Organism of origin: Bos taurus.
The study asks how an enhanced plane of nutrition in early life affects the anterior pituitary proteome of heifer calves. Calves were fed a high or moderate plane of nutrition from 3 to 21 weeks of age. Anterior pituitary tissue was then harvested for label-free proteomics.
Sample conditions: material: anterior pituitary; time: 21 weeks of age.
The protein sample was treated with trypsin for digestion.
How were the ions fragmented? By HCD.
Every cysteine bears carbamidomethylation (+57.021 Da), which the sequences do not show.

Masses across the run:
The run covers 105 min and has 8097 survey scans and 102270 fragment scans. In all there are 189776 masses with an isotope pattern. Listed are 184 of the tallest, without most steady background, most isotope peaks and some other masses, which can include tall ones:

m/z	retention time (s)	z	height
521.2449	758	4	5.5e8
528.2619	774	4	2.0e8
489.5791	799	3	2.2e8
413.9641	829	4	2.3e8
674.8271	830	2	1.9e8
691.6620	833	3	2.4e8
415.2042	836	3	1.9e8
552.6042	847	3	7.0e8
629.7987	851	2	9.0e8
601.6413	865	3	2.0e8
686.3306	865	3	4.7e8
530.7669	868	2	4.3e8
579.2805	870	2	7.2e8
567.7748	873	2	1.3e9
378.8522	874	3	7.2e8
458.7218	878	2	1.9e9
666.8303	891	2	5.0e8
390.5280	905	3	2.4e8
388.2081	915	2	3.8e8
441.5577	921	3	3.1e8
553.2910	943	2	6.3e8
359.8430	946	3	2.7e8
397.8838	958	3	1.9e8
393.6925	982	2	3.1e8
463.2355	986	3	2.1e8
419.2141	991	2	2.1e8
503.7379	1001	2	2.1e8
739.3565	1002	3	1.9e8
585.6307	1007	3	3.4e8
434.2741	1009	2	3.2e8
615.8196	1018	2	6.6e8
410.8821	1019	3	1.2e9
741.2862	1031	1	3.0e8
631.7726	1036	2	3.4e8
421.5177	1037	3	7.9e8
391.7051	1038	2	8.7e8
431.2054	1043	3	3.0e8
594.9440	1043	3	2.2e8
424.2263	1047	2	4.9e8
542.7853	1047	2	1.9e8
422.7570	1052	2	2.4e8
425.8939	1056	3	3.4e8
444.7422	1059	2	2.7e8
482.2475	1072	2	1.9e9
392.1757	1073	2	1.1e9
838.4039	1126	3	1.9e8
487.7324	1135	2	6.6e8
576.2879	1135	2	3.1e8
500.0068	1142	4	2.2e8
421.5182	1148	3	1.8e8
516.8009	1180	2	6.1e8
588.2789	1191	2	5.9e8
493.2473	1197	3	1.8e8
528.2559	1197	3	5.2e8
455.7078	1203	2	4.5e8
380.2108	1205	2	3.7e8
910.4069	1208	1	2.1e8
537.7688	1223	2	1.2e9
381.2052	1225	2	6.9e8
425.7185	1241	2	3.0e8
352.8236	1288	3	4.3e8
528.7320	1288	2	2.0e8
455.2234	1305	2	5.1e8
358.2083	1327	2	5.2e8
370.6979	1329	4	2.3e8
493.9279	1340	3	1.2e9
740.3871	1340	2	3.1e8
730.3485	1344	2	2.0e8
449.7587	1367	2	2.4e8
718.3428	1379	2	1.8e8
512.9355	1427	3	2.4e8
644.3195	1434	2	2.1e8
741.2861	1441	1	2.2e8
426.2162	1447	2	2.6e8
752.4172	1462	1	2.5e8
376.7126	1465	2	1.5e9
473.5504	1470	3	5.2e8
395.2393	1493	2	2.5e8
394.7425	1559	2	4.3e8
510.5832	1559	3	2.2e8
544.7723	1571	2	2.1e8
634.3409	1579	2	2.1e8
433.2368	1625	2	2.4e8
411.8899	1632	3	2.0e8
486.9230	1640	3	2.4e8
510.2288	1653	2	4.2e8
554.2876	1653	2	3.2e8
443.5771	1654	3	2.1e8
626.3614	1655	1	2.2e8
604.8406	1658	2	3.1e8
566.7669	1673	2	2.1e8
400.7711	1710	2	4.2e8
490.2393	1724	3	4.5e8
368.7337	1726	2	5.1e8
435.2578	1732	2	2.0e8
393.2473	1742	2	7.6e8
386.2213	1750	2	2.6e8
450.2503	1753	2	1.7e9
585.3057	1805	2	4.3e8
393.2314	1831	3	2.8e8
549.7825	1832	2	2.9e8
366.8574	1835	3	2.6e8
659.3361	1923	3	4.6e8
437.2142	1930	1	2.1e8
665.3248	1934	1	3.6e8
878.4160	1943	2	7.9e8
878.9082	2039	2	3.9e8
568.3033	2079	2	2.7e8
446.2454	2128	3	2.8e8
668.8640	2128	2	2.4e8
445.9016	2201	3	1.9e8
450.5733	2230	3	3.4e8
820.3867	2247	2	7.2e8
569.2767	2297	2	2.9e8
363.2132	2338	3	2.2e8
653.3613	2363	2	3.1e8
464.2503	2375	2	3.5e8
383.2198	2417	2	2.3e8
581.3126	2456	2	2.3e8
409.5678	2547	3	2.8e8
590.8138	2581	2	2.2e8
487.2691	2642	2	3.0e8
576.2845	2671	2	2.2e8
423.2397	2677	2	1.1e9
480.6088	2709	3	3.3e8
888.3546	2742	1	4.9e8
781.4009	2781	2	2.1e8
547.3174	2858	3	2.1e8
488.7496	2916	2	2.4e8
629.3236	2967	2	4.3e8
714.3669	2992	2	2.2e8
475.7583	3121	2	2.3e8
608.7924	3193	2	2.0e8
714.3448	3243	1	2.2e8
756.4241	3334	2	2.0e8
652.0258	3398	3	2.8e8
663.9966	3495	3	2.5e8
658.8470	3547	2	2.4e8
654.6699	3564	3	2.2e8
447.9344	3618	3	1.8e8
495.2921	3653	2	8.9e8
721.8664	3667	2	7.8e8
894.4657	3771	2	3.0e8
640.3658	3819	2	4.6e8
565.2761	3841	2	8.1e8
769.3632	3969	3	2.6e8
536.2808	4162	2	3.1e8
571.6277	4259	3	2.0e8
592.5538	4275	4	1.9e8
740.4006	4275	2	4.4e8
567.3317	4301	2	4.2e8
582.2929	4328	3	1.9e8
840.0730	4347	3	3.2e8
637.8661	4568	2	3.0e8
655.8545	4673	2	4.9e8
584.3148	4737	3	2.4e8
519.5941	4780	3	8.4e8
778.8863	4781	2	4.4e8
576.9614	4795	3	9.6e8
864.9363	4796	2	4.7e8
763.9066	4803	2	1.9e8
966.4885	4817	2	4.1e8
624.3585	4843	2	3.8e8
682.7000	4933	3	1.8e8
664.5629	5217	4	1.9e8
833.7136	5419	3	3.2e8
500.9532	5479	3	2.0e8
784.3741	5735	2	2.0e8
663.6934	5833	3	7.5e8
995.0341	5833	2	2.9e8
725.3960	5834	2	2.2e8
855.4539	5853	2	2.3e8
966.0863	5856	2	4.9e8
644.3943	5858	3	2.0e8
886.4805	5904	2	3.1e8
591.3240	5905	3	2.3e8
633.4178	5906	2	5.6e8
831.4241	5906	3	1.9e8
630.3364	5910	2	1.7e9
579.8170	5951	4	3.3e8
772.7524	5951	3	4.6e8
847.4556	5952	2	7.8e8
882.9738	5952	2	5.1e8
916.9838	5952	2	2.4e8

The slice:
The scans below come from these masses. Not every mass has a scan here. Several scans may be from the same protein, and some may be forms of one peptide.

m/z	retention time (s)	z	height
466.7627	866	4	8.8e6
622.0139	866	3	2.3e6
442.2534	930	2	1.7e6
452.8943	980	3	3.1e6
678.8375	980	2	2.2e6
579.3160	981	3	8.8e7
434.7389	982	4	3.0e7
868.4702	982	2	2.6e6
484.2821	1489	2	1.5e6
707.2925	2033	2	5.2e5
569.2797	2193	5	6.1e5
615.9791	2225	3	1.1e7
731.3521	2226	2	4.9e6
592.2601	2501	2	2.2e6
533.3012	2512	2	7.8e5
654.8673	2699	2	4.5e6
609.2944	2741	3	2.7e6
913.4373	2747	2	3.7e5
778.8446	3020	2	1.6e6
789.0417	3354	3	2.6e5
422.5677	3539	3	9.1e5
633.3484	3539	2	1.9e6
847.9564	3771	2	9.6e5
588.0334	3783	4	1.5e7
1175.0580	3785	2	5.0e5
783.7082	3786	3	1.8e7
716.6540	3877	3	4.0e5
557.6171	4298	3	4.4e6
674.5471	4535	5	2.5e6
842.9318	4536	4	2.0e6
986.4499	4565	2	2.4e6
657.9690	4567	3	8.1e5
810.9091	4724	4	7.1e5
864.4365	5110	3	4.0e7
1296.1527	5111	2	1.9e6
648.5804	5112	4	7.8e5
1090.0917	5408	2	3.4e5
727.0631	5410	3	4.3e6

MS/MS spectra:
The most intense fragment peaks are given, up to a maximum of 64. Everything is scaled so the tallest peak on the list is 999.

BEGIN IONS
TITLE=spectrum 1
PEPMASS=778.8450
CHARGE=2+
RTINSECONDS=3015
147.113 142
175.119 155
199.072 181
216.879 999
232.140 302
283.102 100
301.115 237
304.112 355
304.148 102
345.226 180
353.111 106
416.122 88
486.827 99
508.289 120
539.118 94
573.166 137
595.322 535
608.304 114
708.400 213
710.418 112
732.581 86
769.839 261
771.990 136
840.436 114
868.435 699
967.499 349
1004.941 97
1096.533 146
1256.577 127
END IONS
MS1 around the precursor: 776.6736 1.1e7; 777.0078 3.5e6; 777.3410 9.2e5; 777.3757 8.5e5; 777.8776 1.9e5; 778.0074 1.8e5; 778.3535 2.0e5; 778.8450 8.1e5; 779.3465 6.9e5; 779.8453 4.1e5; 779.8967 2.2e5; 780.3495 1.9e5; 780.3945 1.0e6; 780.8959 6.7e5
Peak assignments: 175.119 is y1+ +R | 232.140 is y2+ +G | 345.226 is y3+ +L | 508.289 is y4+ +Y | 595.322 is y5+ +S | 708.400 is y6+ +I | 868.435 is y7+ +C | 967.499 is y8+ +V | 1096.533 is y9+ +E | 1256.577 is y10+ +C | 301.115 is b3+ +QGD | 283.102 is b3-H2O+ | 573.166 is b5-NH3+ | 769.839 is precursor-H2O++
Peptide call: QGDCEVCISYLGR [0.99]

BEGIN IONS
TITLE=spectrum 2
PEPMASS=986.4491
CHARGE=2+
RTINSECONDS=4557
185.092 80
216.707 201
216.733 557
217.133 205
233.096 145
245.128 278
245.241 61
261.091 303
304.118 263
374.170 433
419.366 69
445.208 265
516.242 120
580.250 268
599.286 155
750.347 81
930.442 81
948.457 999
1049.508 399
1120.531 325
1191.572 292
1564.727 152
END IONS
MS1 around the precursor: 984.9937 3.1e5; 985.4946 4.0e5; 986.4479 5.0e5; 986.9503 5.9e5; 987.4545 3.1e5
Peak assignments: 580.250 is y5+ | 750.347 is y7+ +GI | 948.457 is y9+ +PT | 1049.508 is y10+ +T | 1120.531 is y11+ +A | 1191.572 is y12+ +A | 1564.727 is y15+ +PFE | 261.091 is b2+ +EM | 930.442 is y9-H2O+ | 516.242 is y10-H2O++ | 233.096 is a2+ | 217.133 is internal FP-CO | 245.128 is internal FP | 374.170 is internal PFE | 445.208 is internal PFEA
Peptide call: EMFPFEAATPTGISASCR [0.90]

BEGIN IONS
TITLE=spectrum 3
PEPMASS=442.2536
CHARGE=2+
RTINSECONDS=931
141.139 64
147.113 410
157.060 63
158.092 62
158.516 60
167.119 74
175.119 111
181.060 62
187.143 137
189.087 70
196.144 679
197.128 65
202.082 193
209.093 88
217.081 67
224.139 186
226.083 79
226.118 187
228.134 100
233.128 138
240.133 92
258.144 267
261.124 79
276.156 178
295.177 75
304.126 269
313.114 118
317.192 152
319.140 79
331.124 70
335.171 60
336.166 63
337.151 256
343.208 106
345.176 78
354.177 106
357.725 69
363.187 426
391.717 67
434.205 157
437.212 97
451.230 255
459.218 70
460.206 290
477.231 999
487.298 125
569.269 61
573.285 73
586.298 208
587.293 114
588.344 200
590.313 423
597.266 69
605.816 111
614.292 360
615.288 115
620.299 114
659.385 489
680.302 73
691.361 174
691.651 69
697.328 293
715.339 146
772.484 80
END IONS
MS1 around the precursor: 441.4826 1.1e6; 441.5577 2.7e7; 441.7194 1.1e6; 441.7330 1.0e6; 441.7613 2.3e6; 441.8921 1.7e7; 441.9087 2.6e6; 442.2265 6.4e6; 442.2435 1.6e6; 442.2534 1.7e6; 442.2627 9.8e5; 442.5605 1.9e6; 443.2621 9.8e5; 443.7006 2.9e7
Peak assignments: none made
Peptide call: unassigned

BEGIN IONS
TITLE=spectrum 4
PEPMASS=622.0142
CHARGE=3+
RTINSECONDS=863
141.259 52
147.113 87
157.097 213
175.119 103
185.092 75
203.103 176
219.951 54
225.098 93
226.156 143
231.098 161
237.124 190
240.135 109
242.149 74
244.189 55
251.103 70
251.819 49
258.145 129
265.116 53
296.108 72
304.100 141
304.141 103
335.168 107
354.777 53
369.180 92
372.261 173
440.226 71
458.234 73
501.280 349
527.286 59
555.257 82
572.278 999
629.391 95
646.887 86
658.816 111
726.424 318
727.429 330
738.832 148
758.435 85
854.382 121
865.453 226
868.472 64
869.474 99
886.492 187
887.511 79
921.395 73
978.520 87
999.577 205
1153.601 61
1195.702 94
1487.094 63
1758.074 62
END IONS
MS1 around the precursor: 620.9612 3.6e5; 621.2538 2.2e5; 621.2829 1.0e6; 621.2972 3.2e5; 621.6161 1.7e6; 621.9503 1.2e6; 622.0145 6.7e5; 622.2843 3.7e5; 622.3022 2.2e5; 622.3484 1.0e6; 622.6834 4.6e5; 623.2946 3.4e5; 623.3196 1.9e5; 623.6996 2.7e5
Peak assignments: 147.113 is y1+ +K | 372.261 is y3+ +PK | 629.391 is y5+ +EK | 758.435 is y6+ +E | 886.492 is y7+ +Q | 999.577 is y8+ +I | 1195.702 is y10+ +PV | 646.887 is y11++ +P | 458.234 is b4+ | 572.278 is b5+ +N | 335.168 is b6++ +P | 865.453 is b8+ +PV | 978.520 is b9+ +I | 868.472 is y7-H2O+ | 869.474 is y7-NH3+ | 440.226 is b4-H2O+ | 555.257 is b5-NH3+ | 226.156 is internal KP | 240.135 is internal EK-H2O | 242.149 is internal IQ | 258.145 is internal EK
Peptide call: REATNPPVIQEEKPKK [0.99]

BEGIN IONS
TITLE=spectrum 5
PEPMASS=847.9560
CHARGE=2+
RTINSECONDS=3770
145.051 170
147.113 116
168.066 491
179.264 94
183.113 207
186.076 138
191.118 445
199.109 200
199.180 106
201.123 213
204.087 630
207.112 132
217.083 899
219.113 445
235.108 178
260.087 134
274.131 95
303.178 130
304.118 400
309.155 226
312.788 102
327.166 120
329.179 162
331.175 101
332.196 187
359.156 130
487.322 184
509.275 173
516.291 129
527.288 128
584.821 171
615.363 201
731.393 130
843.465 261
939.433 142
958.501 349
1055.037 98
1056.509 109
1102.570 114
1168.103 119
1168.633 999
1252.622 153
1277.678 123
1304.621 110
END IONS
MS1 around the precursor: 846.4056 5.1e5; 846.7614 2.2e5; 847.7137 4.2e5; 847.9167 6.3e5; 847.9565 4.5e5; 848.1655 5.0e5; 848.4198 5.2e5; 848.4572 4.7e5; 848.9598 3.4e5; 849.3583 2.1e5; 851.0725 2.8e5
Peak assignments: 303.178 is y2+ +QR | 516.291 is y4+ +NV | 615.363 is y5+ +V | 843.465 is y7+ +LD | 958.501 is y8+ +D | 1168.633 is y10+ +PL | 584.821 is y10++ | 201.123 is b2+ +VT | 329.179 is b4+ +AG | 527.288 is b6+ +PT | 183.113 is b2-H2O+ | 509.275 is b6-H2O+ | 327.166 is internal TAGP
Peptide call: VTAGPTPLDLDVNVQR [0.99]

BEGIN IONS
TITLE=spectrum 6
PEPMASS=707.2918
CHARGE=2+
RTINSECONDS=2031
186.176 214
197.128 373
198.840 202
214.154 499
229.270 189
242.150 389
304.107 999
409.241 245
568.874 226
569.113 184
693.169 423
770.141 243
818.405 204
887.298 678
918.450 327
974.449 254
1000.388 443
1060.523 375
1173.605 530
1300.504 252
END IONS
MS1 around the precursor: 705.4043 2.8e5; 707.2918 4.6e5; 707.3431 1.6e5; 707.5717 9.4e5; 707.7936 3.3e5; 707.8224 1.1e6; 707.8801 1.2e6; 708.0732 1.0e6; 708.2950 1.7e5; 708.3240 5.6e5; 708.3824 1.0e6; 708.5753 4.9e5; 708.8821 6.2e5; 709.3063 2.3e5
Peak assignments: 1300.504 is y10+
Peptide call: IMDCVGCDKCR [0.60] / none of these [0.40]

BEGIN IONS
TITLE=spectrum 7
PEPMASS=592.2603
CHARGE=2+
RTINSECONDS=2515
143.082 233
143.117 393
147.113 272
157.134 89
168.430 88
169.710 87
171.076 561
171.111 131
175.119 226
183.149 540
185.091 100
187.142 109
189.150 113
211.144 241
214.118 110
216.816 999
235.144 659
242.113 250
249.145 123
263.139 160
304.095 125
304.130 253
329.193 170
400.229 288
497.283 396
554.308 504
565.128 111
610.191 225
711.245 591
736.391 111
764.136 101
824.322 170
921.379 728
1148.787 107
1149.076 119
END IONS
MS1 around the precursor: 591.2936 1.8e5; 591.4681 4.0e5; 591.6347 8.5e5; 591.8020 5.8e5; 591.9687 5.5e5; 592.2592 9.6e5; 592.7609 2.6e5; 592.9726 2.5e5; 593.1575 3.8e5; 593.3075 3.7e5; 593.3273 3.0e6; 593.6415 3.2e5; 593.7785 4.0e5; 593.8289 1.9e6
Peak assignments: none made
Peptide call: none found

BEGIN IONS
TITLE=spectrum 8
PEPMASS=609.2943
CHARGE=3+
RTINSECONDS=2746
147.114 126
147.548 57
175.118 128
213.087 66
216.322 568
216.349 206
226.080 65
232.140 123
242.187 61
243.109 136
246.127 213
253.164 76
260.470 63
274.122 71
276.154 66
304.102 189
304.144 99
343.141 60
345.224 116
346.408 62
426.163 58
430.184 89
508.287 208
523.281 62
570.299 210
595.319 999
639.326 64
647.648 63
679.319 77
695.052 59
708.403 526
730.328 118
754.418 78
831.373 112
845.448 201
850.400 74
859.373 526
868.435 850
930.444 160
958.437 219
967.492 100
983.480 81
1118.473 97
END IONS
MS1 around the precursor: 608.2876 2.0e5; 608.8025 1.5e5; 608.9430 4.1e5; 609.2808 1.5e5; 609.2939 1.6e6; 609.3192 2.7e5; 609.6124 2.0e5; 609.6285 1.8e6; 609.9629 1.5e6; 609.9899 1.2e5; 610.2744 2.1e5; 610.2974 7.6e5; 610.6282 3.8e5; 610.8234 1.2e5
Relative to scan 1, this peptide measures about 269.19 Da heavier. The peaks in common include that scan's y1+, y2+, y3+, y4+, y5+, y6+, y7+ and y8+. Moved by the same mass: that scan's b3+ to 570.299 (b5+ here).
Peak assignments: 175.118 is y1+ +R | 232.140 is y2+ +G | 345.224 is y3+ +L | 508.287 is y4+ +Y | 595.319 is y5+ +S | 708.403 is y6+ +I | 868.435 is y7+ +C | 967.492 is y8+ +V | 570.299 is b5+ | 730.328 is b6+ +C | 859.373 is b7+ +E | 430.184 is b7++ | 958.437 is b8+ +V | 1118.473 is b9+ +C | 253.164 is b2-NH3+ | 831.373 is a7+ | 930.444 is a8+ | 246.127 is internal CI-CO | 274.122 is internal CI
Peptide call: LRQGDCEVCISYLGR [0.99]

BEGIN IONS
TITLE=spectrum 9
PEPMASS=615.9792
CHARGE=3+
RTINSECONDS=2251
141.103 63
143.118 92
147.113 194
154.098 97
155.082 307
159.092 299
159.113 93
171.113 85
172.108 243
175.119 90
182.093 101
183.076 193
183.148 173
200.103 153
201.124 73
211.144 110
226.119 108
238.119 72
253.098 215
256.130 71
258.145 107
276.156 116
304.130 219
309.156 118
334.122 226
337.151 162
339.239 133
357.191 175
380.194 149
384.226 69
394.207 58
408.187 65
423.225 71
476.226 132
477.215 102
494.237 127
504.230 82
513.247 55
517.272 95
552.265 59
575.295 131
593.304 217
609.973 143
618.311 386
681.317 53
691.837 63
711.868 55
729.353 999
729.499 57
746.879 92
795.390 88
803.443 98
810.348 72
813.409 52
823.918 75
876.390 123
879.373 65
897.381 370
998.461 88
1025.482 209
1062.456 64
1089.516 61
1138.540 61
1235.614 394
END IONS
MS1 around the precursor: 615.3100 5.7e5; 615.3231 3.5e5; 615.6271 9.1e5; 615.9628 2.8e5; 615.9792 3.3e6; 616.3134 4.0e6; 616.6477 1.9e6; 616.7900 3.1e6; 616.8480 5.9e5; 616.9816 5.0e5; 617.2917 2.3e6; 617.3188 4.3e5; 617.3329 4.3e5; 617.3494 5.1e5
Peak assignments: 147.113 is y1+ +K | 276.156 is y2+ +E | 423.225 is y3+ +F | 552.265 is y4+ +E | 681.317 is y5+ +E | 810.348 is y6+ +E | 897.381 is y7+ +S | 1025.482 is y8+ +K | 513.247 is y8++ | 1235.614 is y10+ +PL | 618.311 is y10++ | 746.879 is y13++ +ASV | 823.918 is y15++ +GP | 200.103 is b2+ +QA | 258.145 is y2-H2O+ | 879.373 is y7-H2O+ | 504.230 is y8-H2O++ | 182.093 is b2-H2O+ | 183.076 is b2-NH3+ | 337.151 is b4-NH3+ | 408.187 is b5-NH3+ | 494.237 is b6-H2O+ | 593.304 is b7-H2O+ | 803.443 is b9-H2O+ | 172.108 is a2+ | 609.973 is precursor-H2O+++ | 155.082 is internal GP | 183.148 is internal PL-CO | 211.144 is internal PL | 226.119 is internal AGP | 238.119 is internal PAS-H2O | 256.130 is internal PAS | 339.239 is internal PLK
Peptide call: QAGPASVPLKSEEEFEK [0.99]
Likely co-fragmented peptide: AVWM[+15.9949]PDVENR (2+), giving 171.113 is b2+ | 175.119 is y1+ | 357.191 is b3+ | 517.272 is y4+ | 729.353 is y6+ | 876.390 is y7+

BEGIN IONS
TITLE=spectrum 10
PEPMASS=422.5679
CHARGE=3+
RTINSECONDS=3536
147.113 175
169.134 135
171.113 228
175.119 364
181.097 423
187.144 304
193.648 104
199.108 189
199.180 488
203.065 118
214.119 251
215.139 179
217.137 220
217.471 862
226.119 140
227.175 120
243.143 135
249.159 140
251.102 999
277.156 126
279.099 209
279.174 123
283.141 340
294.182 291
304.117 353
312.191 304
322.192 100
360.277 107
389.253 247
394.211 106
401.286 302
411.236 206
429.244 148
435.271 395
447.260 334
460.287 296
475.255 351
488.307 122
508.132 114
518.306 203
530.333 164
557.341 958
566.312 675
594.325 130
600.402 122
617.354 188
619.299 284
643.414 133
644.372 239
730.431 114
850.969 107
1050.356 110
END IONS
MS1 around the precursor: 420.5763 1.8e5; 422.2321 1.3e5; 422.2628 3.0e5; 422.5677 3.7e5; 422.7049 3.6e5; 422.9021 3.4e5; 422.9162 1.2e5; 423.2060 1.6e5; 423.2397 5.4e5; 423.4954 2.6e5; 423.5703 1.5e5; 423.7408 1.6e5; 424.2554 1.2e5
Peak assignments: 147.113 is y1+ +K | 389.253 is y3+ +NK | 460.287 is y4+ +A | 557.341 is y5+ +P | 279.174 is y5++ | 644.372 is y6+ +S | 199.108 is b2+ +PT | 312.191 is b3+ +I | 475.255 is b4+ +Y | 181.097 is b2-H2O+ | 294.182 is b3-H2O+ | 171.113 is a2+ | 447.260 is a4+ | 283.141 is internal PAN | 411.236 is internal PANK
Peptide call: PTIYFSPANKK [0.99]

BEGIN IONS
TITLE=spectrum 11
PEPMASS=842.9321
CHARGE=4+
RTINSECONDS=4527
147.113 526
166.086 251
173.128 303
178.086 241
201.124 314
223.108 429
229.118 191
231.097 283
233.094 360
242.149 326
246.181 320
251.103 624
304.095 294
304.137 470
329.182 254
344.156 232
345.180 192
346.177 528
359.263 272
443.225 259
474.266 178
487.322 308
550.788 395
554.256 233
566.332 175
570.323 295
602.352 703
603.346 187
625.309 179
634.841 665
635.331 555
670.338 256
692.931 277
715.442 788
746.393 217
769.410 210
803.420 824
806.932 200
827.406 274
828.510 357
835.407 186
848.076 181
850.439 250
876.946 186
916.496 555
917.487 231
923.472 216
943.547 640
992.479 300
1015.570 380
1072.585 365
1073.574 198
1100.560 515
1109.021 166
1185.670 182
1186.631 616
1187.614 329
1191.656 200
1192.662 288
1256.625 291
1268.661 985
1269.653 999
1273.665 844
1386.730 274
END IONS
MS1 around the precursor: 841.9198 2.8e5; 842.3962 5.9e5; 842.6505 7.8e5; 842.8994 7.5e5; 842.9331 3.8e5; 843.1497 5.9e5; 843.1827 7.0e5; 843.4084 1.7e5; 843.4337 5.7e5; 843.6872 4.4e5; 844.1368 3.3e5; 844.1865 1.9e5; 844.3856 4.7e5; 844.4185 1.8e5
Peak assignments: 147.113 is y1+ +K | 246.181 is y2+ +V | 359.263 is y3+ +L | 487.322 is y4+ +Q | 602.352 is y5+ +D | 715.442 is y6+ +L | 828.510 is y7+ +L | 943.547 is y8+ +D | 1072.585 is y9+ +E | 1186.631 is y10+ +N | 1273.665 is y11+ +S | 1386.730 is y12+ +L | 345.180 is b3+ +KTD | 570.323 is b5+ +KP | 827.406 is b14++ | 876.946 is b15++ +V | 1256.625 is y11-NH3+
Peptide call: KTDKPRPEDKDDLDVTELSNEDLLDQLVK [0.99]

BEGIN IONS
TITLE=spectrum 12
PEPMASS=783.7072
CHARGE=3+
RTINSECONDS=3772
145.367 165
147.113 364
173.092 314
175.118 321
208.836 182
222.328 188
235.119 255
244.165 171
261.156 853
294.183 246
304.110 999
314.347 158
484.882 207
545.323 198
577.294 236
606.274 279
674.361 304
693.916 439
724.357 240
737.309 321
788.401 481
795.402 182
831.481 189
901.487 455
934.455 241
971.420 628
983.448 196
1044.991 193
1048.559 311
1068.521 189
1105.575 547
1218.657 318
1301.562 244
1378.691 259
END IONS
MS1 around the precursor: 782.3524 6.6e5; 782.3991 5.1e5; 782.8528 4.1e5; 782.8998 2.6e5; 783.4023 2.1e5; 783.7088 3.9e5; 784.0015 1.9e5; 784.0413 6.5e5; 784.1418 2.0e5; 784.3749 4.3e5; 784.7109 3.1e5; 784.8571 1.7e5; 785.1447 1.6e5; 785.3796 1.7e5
Peak assignments: 147.113 is y1+ +K | 261.156 is y2+ +N | 606.274 is y5+ +TED | 737.309 is y6+ +M | 971.420 is y8+ +PH | 1301.562 is y11+ +GIC | 545.323 is b4+ | 674.361 is b5+ +E | 788.401 is b6+ +N | 901.487 is b7+ +I | 1048.559 is b8+ +F | 1105.575 is b9+ +G | 1218.657 is b10+ +I | 1378.691 is b11+ +C | 1044.991 is b17++ | 235.119 is internal PH
Peptide call: RFIQENIFGICPHMTEDNK [0.99]

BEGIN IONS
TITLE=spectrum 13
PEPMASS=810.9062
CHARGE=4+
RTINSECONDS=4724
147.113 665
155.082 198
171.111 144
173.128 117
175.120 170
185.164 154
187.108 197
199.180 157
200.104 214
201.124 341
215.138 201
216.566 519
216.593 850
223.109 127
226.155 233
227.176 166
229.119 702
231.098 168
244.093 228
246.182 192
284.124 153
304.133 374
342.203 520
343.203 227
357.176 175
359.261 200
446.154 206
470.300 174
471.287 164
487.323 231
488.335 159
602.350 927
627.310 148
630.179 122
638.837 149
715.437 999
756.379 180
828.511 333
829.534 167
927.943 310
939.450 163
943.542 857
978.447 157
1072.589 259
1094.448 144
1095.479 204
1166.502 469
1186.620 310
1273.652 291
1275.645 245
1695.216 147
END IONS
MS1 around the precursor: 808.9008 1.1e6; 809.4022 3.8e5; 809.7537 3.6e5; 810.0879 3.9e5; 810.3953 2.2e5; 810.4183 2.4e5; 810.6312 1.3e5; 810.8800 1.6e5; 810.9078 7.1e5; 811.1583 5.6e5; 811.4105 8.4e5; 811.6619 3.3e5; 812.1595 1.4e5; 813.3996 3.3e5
Against scan 11, the neutral mass is about 128.10 Da lighter. Recurring here: that scan's y4+, y5+, y6+, y7+, y8+, y9+, y10+ and y11+.
Peak assignments: 147.113 is y1+ +K | 246.182 is y2+ +V | 359.261 is y3+ +L | 487.323 is y4+ +Q | 602.350 is y5+ +D | 715.437 is y6+ +L | 828.511 is y7+ +L | 943.542 is y8+ +D | 1072.589 is y9+ +E | 1186.620 is y10+ +N | 1273.652 is y11+ +S | 939.450 is b8+ | 927.943 is b16++ | 470.300 is y4-NH3+ | 342.203 is internal DLL | 357.176 is internal LDQ | 446.154 is internal SNED
Peptide call: TDKPRPEDKDDLDVTELSNEDLLDQLVK [0.90]

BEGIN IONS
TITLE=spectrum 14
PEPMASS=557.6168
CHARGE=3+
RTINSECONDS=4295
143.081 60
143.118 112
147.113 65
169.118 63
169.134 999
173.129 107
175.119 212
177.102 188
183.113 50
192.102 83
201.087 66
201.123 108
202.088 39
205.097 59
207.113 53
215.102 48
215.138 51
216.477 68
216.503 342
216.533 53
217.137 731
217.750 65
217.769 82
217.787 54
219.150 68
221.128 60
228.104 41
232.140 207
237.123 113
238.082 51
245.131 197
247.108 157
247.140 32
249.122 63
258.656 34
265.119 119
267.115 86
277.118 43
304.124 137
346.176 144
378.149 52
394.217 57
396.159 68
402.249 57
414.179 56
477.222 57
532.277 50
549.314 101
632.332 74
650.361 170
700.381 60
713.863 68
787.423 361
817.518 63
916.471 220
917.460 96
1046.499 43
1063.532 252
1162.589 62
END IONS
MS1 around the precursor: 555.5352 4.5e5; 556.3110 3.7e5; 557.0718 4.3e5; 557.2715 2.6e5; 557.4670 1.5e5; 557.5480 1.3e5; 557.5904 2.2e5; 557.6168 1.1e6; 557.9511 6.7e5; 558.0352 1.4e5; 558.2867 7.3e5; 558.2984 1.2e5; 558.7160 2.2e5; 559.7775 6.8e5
Peak assignments: 175.119 is y1+ +R | 402.249 is y3+ +QV | 549.314 is y4+ +F | 650.361 is y5+ +T | 787.423 is y6+ +H | 394.217 is y6++ | 916.471 is y7+ +E | 1063.532 is y8+ +F | 532.277 is y8++ | 1162.589 is y9+ +V | 632.332 is y10++ +T | 713.863 is y11++ +Y | 245.131 is b2+ +IM | 1046.499 is y8-NH3+ | 217.137 is a2+ | 378.149 is internal MYT-H2O | 396.159 is internal MYT | 414.179 is internal FEH
Peptide call: IMYTVFEHTFQVR [0.99]

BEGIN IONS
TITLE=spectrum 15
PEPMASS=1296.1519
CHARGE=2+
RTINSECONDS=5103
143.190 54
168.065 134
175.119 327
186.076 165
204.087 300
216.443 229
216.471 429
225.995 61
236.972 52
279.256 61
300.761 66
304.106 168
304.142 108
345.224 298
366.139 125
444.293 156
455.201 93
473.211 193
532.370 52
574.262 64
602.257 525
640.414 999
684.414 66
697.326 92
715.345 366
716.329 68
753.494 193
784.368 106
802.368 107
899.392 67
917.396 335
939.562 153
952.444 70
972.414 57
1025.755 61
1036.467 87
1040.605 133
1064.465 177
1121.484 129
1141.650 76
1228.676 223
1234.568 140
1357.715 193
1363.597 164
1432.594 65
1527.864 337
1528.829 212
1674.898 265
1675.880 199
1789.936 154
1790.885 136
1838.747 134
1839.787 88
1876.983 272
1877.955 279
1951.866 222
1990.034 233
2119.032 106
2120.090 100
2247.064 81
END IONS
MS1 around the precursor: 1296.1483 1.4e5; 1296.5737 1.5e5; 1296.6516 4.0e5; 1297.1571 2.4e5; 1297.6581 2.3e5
Peak assignments: 175.119 is y1+ +R | 345.224 is y3+ +AV | 444.293 is y4+ +V | 640.414 is y6+ +PV | 753.494 is y7+ +I | 939.562 is y9+ +GE | 1040.605 is y10+ +T | 1141.650 is y11+ +T | 1228.676 is y12+ +S | 1357.715 is y13+ +E | 1527.864 is y15+ +GL | 1674.898 is y16+ +F | 1789.936 is y17+ +D | 1876.983 is y18+ +S | 1990.034 is y19+ +L | 473.211 is b4+ | 602.257 is b5+ +E | 715.345 is b6+ +L | 802.368 is b7+ +S | 917.396 is b8+ +D | 1064.465 is b9+ +F | 1121.484 is b10+ +G | 1234.568 is b11+ +L | 1363.597 is b12+ +E | 1951.866 is b18+ | 2247.064 is b21+ +PVV | 455.201 is b4-H2O+ | 697.326 is b6-H2O+ | 784.368 is b7-H2O+ | 899.392 is b8-H2O+ | 574.262 is a5+ | 1036.467 is a9+
Peptide call: TFSHELSDFGLESTTGEIPVVAVR [0.99]

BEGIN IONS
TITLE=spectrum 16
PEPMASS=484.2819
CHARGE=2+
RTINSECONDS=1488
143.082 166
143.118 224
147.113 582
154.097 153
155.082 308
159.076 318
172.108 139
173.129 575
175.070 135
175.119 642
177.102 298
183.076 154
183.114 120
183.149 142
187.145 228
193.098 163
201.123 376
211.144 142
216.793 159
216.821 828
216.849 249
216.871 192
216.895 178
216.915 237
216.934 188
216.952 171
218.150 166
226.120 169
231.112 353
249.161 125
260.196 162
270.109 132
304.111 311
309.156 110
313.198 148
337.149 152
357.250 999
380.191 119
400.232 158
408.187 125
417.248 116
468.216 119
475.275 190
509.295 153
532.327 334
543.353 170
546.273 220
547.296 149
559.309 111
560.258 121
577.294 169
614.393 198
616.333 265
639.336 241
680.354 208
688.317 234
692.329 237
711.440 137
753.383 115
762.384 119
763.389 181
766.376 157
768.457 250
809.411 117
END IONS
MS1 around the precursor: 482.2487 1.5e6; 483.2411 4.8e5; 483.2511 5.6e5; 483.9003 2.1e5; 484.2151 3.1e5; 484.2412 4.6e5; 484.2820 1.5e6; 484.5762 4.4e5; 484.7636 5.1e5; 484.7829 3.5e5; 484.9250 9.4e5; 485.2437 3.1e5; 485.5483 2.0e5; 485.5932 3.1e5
Peak assignments: 147.113 is y1+ +K | 260.196 is y2+ +L | 357.250 is y3+ +P | 543.353 is y5+ +SV | 614.393 is y6+ +A | 711.440 is y7+ +P | 768.457 is y8+ +G | 183.076 is b2-NH3+ | 337.149 is b4-NH3+ | 408.187 is b5-NH3+ | 172.108 is a2+ | 475.275 is precursor-H2O++ | 226.120 is internal AGP
Peptide call: QAGPASVPLK [0.99]

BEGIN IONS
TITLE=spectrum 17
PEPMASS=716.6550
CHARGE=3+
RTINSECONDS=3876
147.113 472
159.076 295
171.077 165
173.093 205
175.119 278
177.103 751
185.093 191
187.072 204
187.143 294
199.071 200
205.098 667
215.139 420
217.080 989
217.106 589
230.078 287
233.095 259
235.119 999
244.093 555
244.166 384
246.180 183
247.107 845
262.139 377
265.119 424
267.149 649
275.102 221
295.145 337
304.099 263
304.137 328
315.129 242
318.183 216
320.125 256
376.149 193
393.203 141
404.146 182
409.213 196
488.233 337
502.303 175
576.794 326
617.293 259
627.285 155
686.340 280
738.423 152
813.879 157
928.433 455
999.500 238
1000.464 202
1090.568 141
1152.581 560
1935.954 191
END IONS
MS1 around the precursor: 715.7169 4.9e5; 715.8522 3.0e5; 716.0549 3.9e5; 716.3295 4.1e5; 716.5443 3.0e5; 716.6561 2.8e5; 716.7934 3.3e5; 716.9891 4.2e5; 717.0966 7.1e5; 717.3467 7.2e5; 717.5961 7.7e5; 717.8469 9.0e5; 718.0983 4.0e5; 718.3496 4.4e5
Peak assignments: 175.119 is y1+ +R | 502.303 is y4+ +VLD | 738.423 is y6+ +HV | 1152.581 is y10+ | 576.794 is y10++ | 187.072 is b2+ +DA | 244.093 is b3+ +G | 315.129 is b4+ +A | 159.076 is a2+
Peptide call: DAGACFSASEPDAMHVVLDR [0.90]

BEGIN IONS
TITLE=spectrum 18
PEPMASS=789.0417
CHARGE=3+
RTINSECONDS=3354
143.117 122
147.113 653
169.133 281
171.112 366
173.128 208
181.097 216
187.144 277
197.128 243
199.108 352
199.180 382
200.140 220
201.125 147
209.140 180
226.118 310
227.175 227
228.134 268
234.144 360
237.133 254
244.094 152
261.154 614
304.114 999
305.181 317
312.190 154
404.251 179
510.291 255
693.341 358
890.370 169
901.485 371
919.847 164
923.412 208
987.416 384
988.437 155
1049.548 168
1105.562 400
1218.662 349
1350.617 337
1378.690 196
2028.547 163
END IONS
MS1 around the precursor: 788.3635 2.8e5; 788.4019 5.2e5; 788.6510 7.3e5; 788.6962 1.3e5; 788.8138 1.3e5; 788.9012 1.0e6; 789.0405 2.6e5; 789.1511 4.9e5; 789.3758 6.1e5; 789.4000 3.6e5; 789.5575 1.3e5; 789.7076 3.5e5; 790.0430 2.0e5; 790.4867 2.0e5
Relative to scan 12, the neutral mass is about 16.00 Da heavier. Recurring here: that scan's b7+, b9+, b10+, b11+, y1+ and y2+. Shifted by that mass: that scan's y8+ to 987.416.
Peak assignments: 147.113 is y1+ +K | 261.154 is y2+ +N | 890.370 is y7+ | 987.416 is y8+ +P | 901.485 is b7+ | 1105.562 is b9+ +FG | 1218.662 is b10+ +I | 1378.690 is b11+ +C | 923.412 is y8-CH4SO+
Peptide call: RFIQENIFGICPHM[+15.9949]TEDNK [0.90]

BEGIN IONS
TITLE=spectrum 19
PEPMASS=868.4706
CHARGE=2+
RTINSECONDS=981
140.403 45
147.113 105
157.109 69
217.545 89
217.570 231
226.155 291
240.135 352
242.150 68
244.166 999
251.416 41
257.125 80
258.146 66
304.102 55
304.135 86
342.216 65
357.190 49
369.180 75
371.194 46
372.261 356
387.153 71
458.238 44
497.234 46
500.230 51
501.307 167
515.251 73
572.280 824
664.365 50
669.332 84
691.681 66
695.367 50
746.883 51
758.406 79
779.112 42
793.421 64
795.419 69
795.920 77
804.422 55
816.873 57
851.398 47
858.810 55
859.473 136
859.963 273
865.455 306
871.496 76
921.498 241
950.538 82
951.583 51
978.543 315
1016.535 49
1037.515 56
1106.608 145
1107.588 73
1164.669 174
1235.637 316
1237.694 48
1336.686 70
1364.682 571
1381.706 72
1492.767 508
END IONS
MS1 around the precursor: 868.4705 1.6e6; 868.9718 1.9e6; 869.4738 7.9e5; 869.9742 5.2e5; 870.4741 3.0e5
Compared with scan 4, the neutral mass is about 128.09 Da lighter. The peaks in common include that scan's b4+, b5+, b8+ and y1+. Shifted by that mass: that scan's y3+ to 244.166 (y2+ here), y5+ to 501.307 (y4+ here), y7+ to 758.406 (y6+ here), y8+ to 871.496 (y7+ here).
Peak assignments: 147.113 is y1+ +K | 244.166 is y2+ +P | 372.261 is y3+ +K | 501.307 is y4+ +E | 758.406 is y6+ +QE | 871.496 is y7+ +I | 1164.669 is y10+ +PPV | 357.190 is b3+ +REA | 458.238 is b4+ +T | 572.280 is b5+ +N | 669.332 is b6+ +P | 865.455 is b8+ +PV | 978.543 is b9+ +I | 1106.608 is b10+ +Q | 1235.637 is b11+ +E | 1364.682 is b12+ +E | 1492.767 is b13+ +K | 746.883 is b13++ | 795.419 is b14++ +P | 226.155 is y2-H2O+ | 950.538 is a9+ | 1336.686 is a12+ | 859.473 is precursor-H2O++ | 859.963 is precursor-NH3++ | 240.135 is internal EK-H2O | 242.150 is internal IQ | 258.146 is internal EK | 371.194 is internal IQE | 387.153 is internal QEE | 664.365 is internal PPVIQE | 795.920 is b14++ isotope
Peptide call: REATNPPVIQEEKPK [0.99]

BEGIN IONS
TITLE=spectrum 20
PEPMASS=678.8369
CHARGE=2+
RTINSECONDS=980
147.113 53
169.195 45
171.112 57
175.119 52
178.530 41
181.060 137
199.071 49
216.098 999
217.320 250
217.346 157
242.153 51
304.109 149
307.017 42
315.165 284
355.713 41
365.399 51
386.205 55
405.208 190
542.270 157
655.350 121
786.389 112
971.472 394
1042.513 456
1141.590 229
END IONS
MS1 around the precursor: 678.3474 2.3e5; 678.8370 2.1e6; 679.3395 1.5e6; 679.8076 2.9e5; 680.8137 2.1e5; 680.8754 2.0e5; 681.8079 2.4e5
Peak assignments: 147.113 is y1+ +K | 405.208 is y5+ | 542.270 is y6+ +H | 655.350 is y7+ +L | 786.389 is y8+ +M | 971.472 is y10+ +GQ | 1042.513 is y11+ +A | 1141.590 is y12+ +V | 216.098 is b2+ +SQ | 315.165 is b3+ +V | 386.205 is b4+ +A | 199.071 is b2-NH3+ | 171.112 is internal VA
Peptide call: SQVAGQMLHGGGSK [0.99]

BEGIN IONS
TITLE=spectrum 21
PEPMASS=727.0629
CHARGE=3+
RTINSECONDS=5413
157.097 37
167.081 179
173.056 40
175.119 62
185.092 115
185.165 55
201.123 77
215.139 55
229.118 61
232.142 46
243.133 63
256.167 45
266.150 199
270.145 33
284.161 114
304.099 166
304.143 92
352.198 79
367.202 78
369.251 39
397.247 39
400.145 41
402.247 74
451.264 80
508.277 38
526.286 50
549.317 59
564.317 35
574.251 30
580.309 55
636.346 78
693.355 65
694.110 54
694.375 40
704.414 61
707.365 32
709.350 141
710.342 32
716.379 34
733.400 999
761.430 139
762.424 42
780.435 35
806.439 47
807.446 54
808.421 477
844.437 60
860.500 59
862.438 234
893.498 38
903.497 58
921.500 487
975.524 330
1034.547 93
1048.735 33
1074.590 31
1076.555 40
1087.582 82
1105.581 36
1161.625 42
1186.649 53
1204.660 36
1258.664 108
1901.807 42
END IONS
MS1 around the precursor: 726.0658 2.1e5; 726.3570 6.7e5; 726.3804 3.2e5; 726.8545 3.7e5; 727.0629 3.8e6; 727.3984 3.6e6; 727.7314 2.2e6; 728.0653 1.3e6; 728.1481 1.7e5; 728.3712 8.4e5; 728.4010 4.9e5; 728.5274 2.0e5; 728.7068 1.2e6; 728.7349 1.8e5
Peak assignments: 175.119 is y1+ +R | 232.142 is y2+ +G | 402.247 is y4+ +GL | 549.317 is y5+ +F | 636.346 is y6+ +S | 733.400 is y7+ +P | 367.202 is y7++ | 862.438 is y8+ +E | 975.524 is y9+ +I | 1074.590 is y10+ +V | 1161.625 is y11+ +S | 1258.664 is y12+ +P | 215.139 is b2+ +TL | 352.198 is b3+ +H | 451.264 is b4+ +V | 580.309 is b5+ +E | 709.350 is b6+ +E | 808.421 is b7+ +V | 921.500 is b8+ +I | 1105.581 is b10+ +PS | 1204.660 is b11+ +V | 716.379 is y7-NH3+ | 844.437 is y8-H2O+ | 903.497 is b8-H2O+ | 1087.582 is b10-H2O+ | 1186.649 is b11-H2O+ | 157.097 is internal PS-CO | 167.081 is internal PS-H2O | 185.092 is internal PS | 201.123 is internal VE-CO | 229.118 is internal VE | 243.133 is internal IE | 266.150 is internal PSV-H2O | 284.161 is internal PSV | 397.247 is internal VIPS | 526.286 is internal PSVIE
Peptide call: TLHVEEVIPSVIEPSFGLGR [0.99]
Likely co-fragmented peptide: DGSGTLDLEEFLR (2+), giving 173.056 is b2+ | 564.317 is y4+ | 693.355 is y5+ | 806.439 is y6+ | 1034.547 is y8+

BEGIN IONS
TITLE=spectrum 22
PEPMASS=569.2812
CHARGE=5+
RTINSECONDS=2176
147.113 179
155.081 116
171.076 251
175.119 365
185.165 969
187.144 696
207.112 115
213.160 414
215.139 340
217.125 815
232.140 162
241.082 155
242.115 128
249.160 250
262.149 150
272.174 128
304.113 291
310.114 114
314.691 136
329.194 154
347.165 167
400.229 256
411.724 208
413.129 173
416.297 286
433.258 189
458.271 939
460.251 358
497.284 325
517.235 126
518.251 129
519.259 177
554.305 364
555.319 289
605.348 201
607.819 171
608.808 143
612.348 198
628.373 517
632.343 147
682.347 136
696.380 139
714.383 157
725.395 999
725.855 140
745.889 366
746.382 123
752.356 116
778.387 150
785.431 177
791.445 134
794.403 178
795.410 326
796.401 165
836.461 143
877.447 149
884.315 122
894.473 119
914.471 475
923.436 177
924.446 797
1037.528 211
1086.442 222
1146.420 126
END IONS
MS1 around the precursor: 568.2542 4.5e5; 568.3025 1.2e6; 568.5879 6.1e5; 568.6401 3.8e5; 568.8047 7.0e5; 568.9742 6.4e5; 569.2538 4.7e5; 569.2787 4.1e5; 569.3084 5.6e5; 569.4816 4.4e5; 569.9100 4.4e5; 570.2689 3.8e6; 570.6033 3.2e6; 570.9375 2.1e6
Peak assignments: 175.119 is y1+ +R | 272.174 is y2+ +P | 329.194 is y3+ +G | 554.305 is y5+ +PQ | 796.401 is y9+ | 155.081 is b2+ +GP | 924.446 is b10+
Peptide call: GPGPSSRGPMTGGIQGPGPINMGAGGPQGPR [0.60] / none of these [0.40]

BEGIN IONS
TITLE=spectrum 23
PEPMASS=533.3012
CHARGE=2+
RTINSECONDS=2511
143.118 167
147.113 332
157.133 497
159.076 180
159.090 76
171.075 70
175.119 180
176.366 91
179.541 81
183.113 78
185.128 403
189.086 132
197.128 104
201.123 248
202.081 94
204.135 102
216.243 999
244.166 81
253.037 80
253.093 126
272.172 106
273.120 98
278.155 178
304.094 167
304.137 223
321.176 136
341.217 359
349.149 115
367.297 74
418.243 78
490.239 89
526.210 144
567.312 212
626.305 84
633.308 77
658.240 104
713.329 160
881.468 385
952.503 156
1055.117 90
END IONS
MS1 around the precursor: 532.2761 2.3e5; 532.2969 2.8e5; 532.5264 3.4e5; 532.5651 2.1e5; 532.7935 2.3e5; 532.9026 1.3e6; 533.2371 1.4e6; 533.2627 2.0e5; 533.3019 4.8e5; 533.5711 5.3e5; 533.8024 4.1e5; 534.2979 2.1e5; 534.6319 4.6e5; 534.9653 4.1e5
Peak assignments: 147.113 is y1+ +K | 321.176 is y3+ +SS | 567.312 is y5+ +FV | 881.468 is y9+ | 952.503 is y10+ +A | 185.128 is b2+ +LA | 157.133 is a2+ | 244.166 is a3+ | 202.081 is internal SGG | 273.120 is internal ASGG
Peptide call: LASGGLFVSSK [0.80] / none of these [0.20]

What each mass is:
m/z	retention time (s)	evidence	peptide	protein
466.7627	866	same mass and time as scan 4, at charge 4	REATNPPVIQEEKPKK	PDIA3
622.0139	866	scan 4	REATNPPVIQEEKPKK	PDIA3
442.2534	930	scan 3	no label	-
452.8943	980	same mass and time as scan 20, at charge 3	SQVAGQMLHGGGSK	CRAT
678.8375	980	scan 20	SQVAGQMLHGGGSK	CRAT
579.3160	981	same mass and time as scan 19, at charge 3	REATNPPVIQEEKPK	PDIA3
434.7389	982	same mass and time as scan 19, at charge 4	REATNPPVIQEEKPK	PDIA3
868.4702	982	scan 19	REATNPPVIQEEKPK	PDIA3
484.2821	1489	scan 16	QAGPASVPLK	PDIA3
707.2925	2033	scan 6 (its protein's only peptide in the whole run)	IMDCVGCDKCR (uncertain)	ERO1B, if the peptide is right (rests on one peptide)
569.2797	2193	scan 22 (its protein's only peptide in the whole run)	GPGPSSRGPMTGGIQGPGPINMGAGGPQGPR (uncertain)	CSTF2T, if the peptide is right (rests on one peptide)
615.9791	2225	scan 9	QAGPASVPLKSEEEFEK	PDIA3
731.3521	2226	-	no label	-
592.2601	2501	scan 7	no label	-
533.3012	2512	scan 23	LASGGLFVSSK (uncertain)	TMPO, if the peptide is right
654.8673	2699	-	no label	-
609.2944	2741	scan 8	LRQGDCEVCISYLGR	MANF
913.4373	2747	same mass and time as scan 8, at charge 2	LRQGDCEVCISYLGR	MANF
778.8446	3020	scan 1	QGDCEVCISYLGR	MANF
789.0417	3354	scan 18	RFIQENIFGICPHM[+15.9949]TEDNK	PDIA3
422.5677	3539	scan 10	PTIYFSPANKK	PDIA3
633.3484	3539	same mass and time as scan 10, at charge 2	PTIYFSPANKK	PDIA3
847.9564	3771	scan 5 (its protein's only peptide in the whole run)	VTAGPTPLDLDVNVQR	CDC42BPA (rests on one peptide)
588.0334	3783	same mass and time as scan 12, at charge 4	RFIQENIFGICPHMTEDNK	PDIA3
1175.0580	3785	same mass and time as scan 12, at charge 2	RFIQENIFGICPHMTEDNK	PDIA3
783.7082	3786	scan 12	RFIQENIFGICPHMTEDNK	PDIA3
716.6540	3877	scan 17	DAGACFSASEPDAMHVVLDR	GATD1
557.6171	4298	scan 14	IMYTVFEHTFQVR	GARS1
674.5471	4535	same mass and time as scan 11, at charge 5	KTDKPRPEDKDDLDVTELSNEDLLDQLVK	TMPO
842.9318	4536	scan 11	KTDKPRPEDKDDLDVTELSNEDLLDQLVK	TMPO
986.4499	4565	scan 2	EMFPFEAATPTGISASCR	TMPO
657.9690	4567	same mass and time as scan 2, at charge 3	EMFPFEAATPTGISASCR	TMPO
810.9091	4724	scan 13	TDKPRPEDKDDLDVTELSNEDLLDQLVK	TMPO
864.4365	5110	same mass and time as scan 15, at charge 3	TFSHELSDFGLESTTGEIPVVAVR	PDIA3
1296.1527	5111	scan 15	TFSHELSDFGLESTTGEIPVVAVR	PDIA3
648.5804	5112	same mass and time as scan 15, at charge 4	TFSHELSDFGLESTTGEIPVVAVR	PDIA3
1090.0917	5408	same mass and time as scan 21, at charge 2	TLHVEEVIPSVIEPSFGLGR	GARS1
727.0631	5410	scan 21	TLHVEEVIPSVIEPSFGLGR	GARS1

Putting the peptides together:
- Scans 1 and 8: 2 peptides of Mesencephalic astrocyte-derived neurotrophic factor (MANF, P80513). These scans cover residues 22-36 of its 179 residues.
- Scans 2, 11 and 13: 3 peptides of Thymopoietin (TMPO, F1MCA8). These scans cover residues 98-126 and 545-562 of its 652 residues. Scan 23 may belong here too.
- Scans 4, 9, 10, 12, 15, 16, 18 and 19: 7 peptides of Protein disulfide-isomerase A3 (PDIA3, P38657). These scans cover residues 131-147, 234-252, 306-329, 451-461 and 482-497 of its 505 residues.
- Scans 14 and 21: 2 peptides of Glycine--tRNA ligase (GARS1, A5D7A2). These scans cover residues 564-596 of its 739 residues.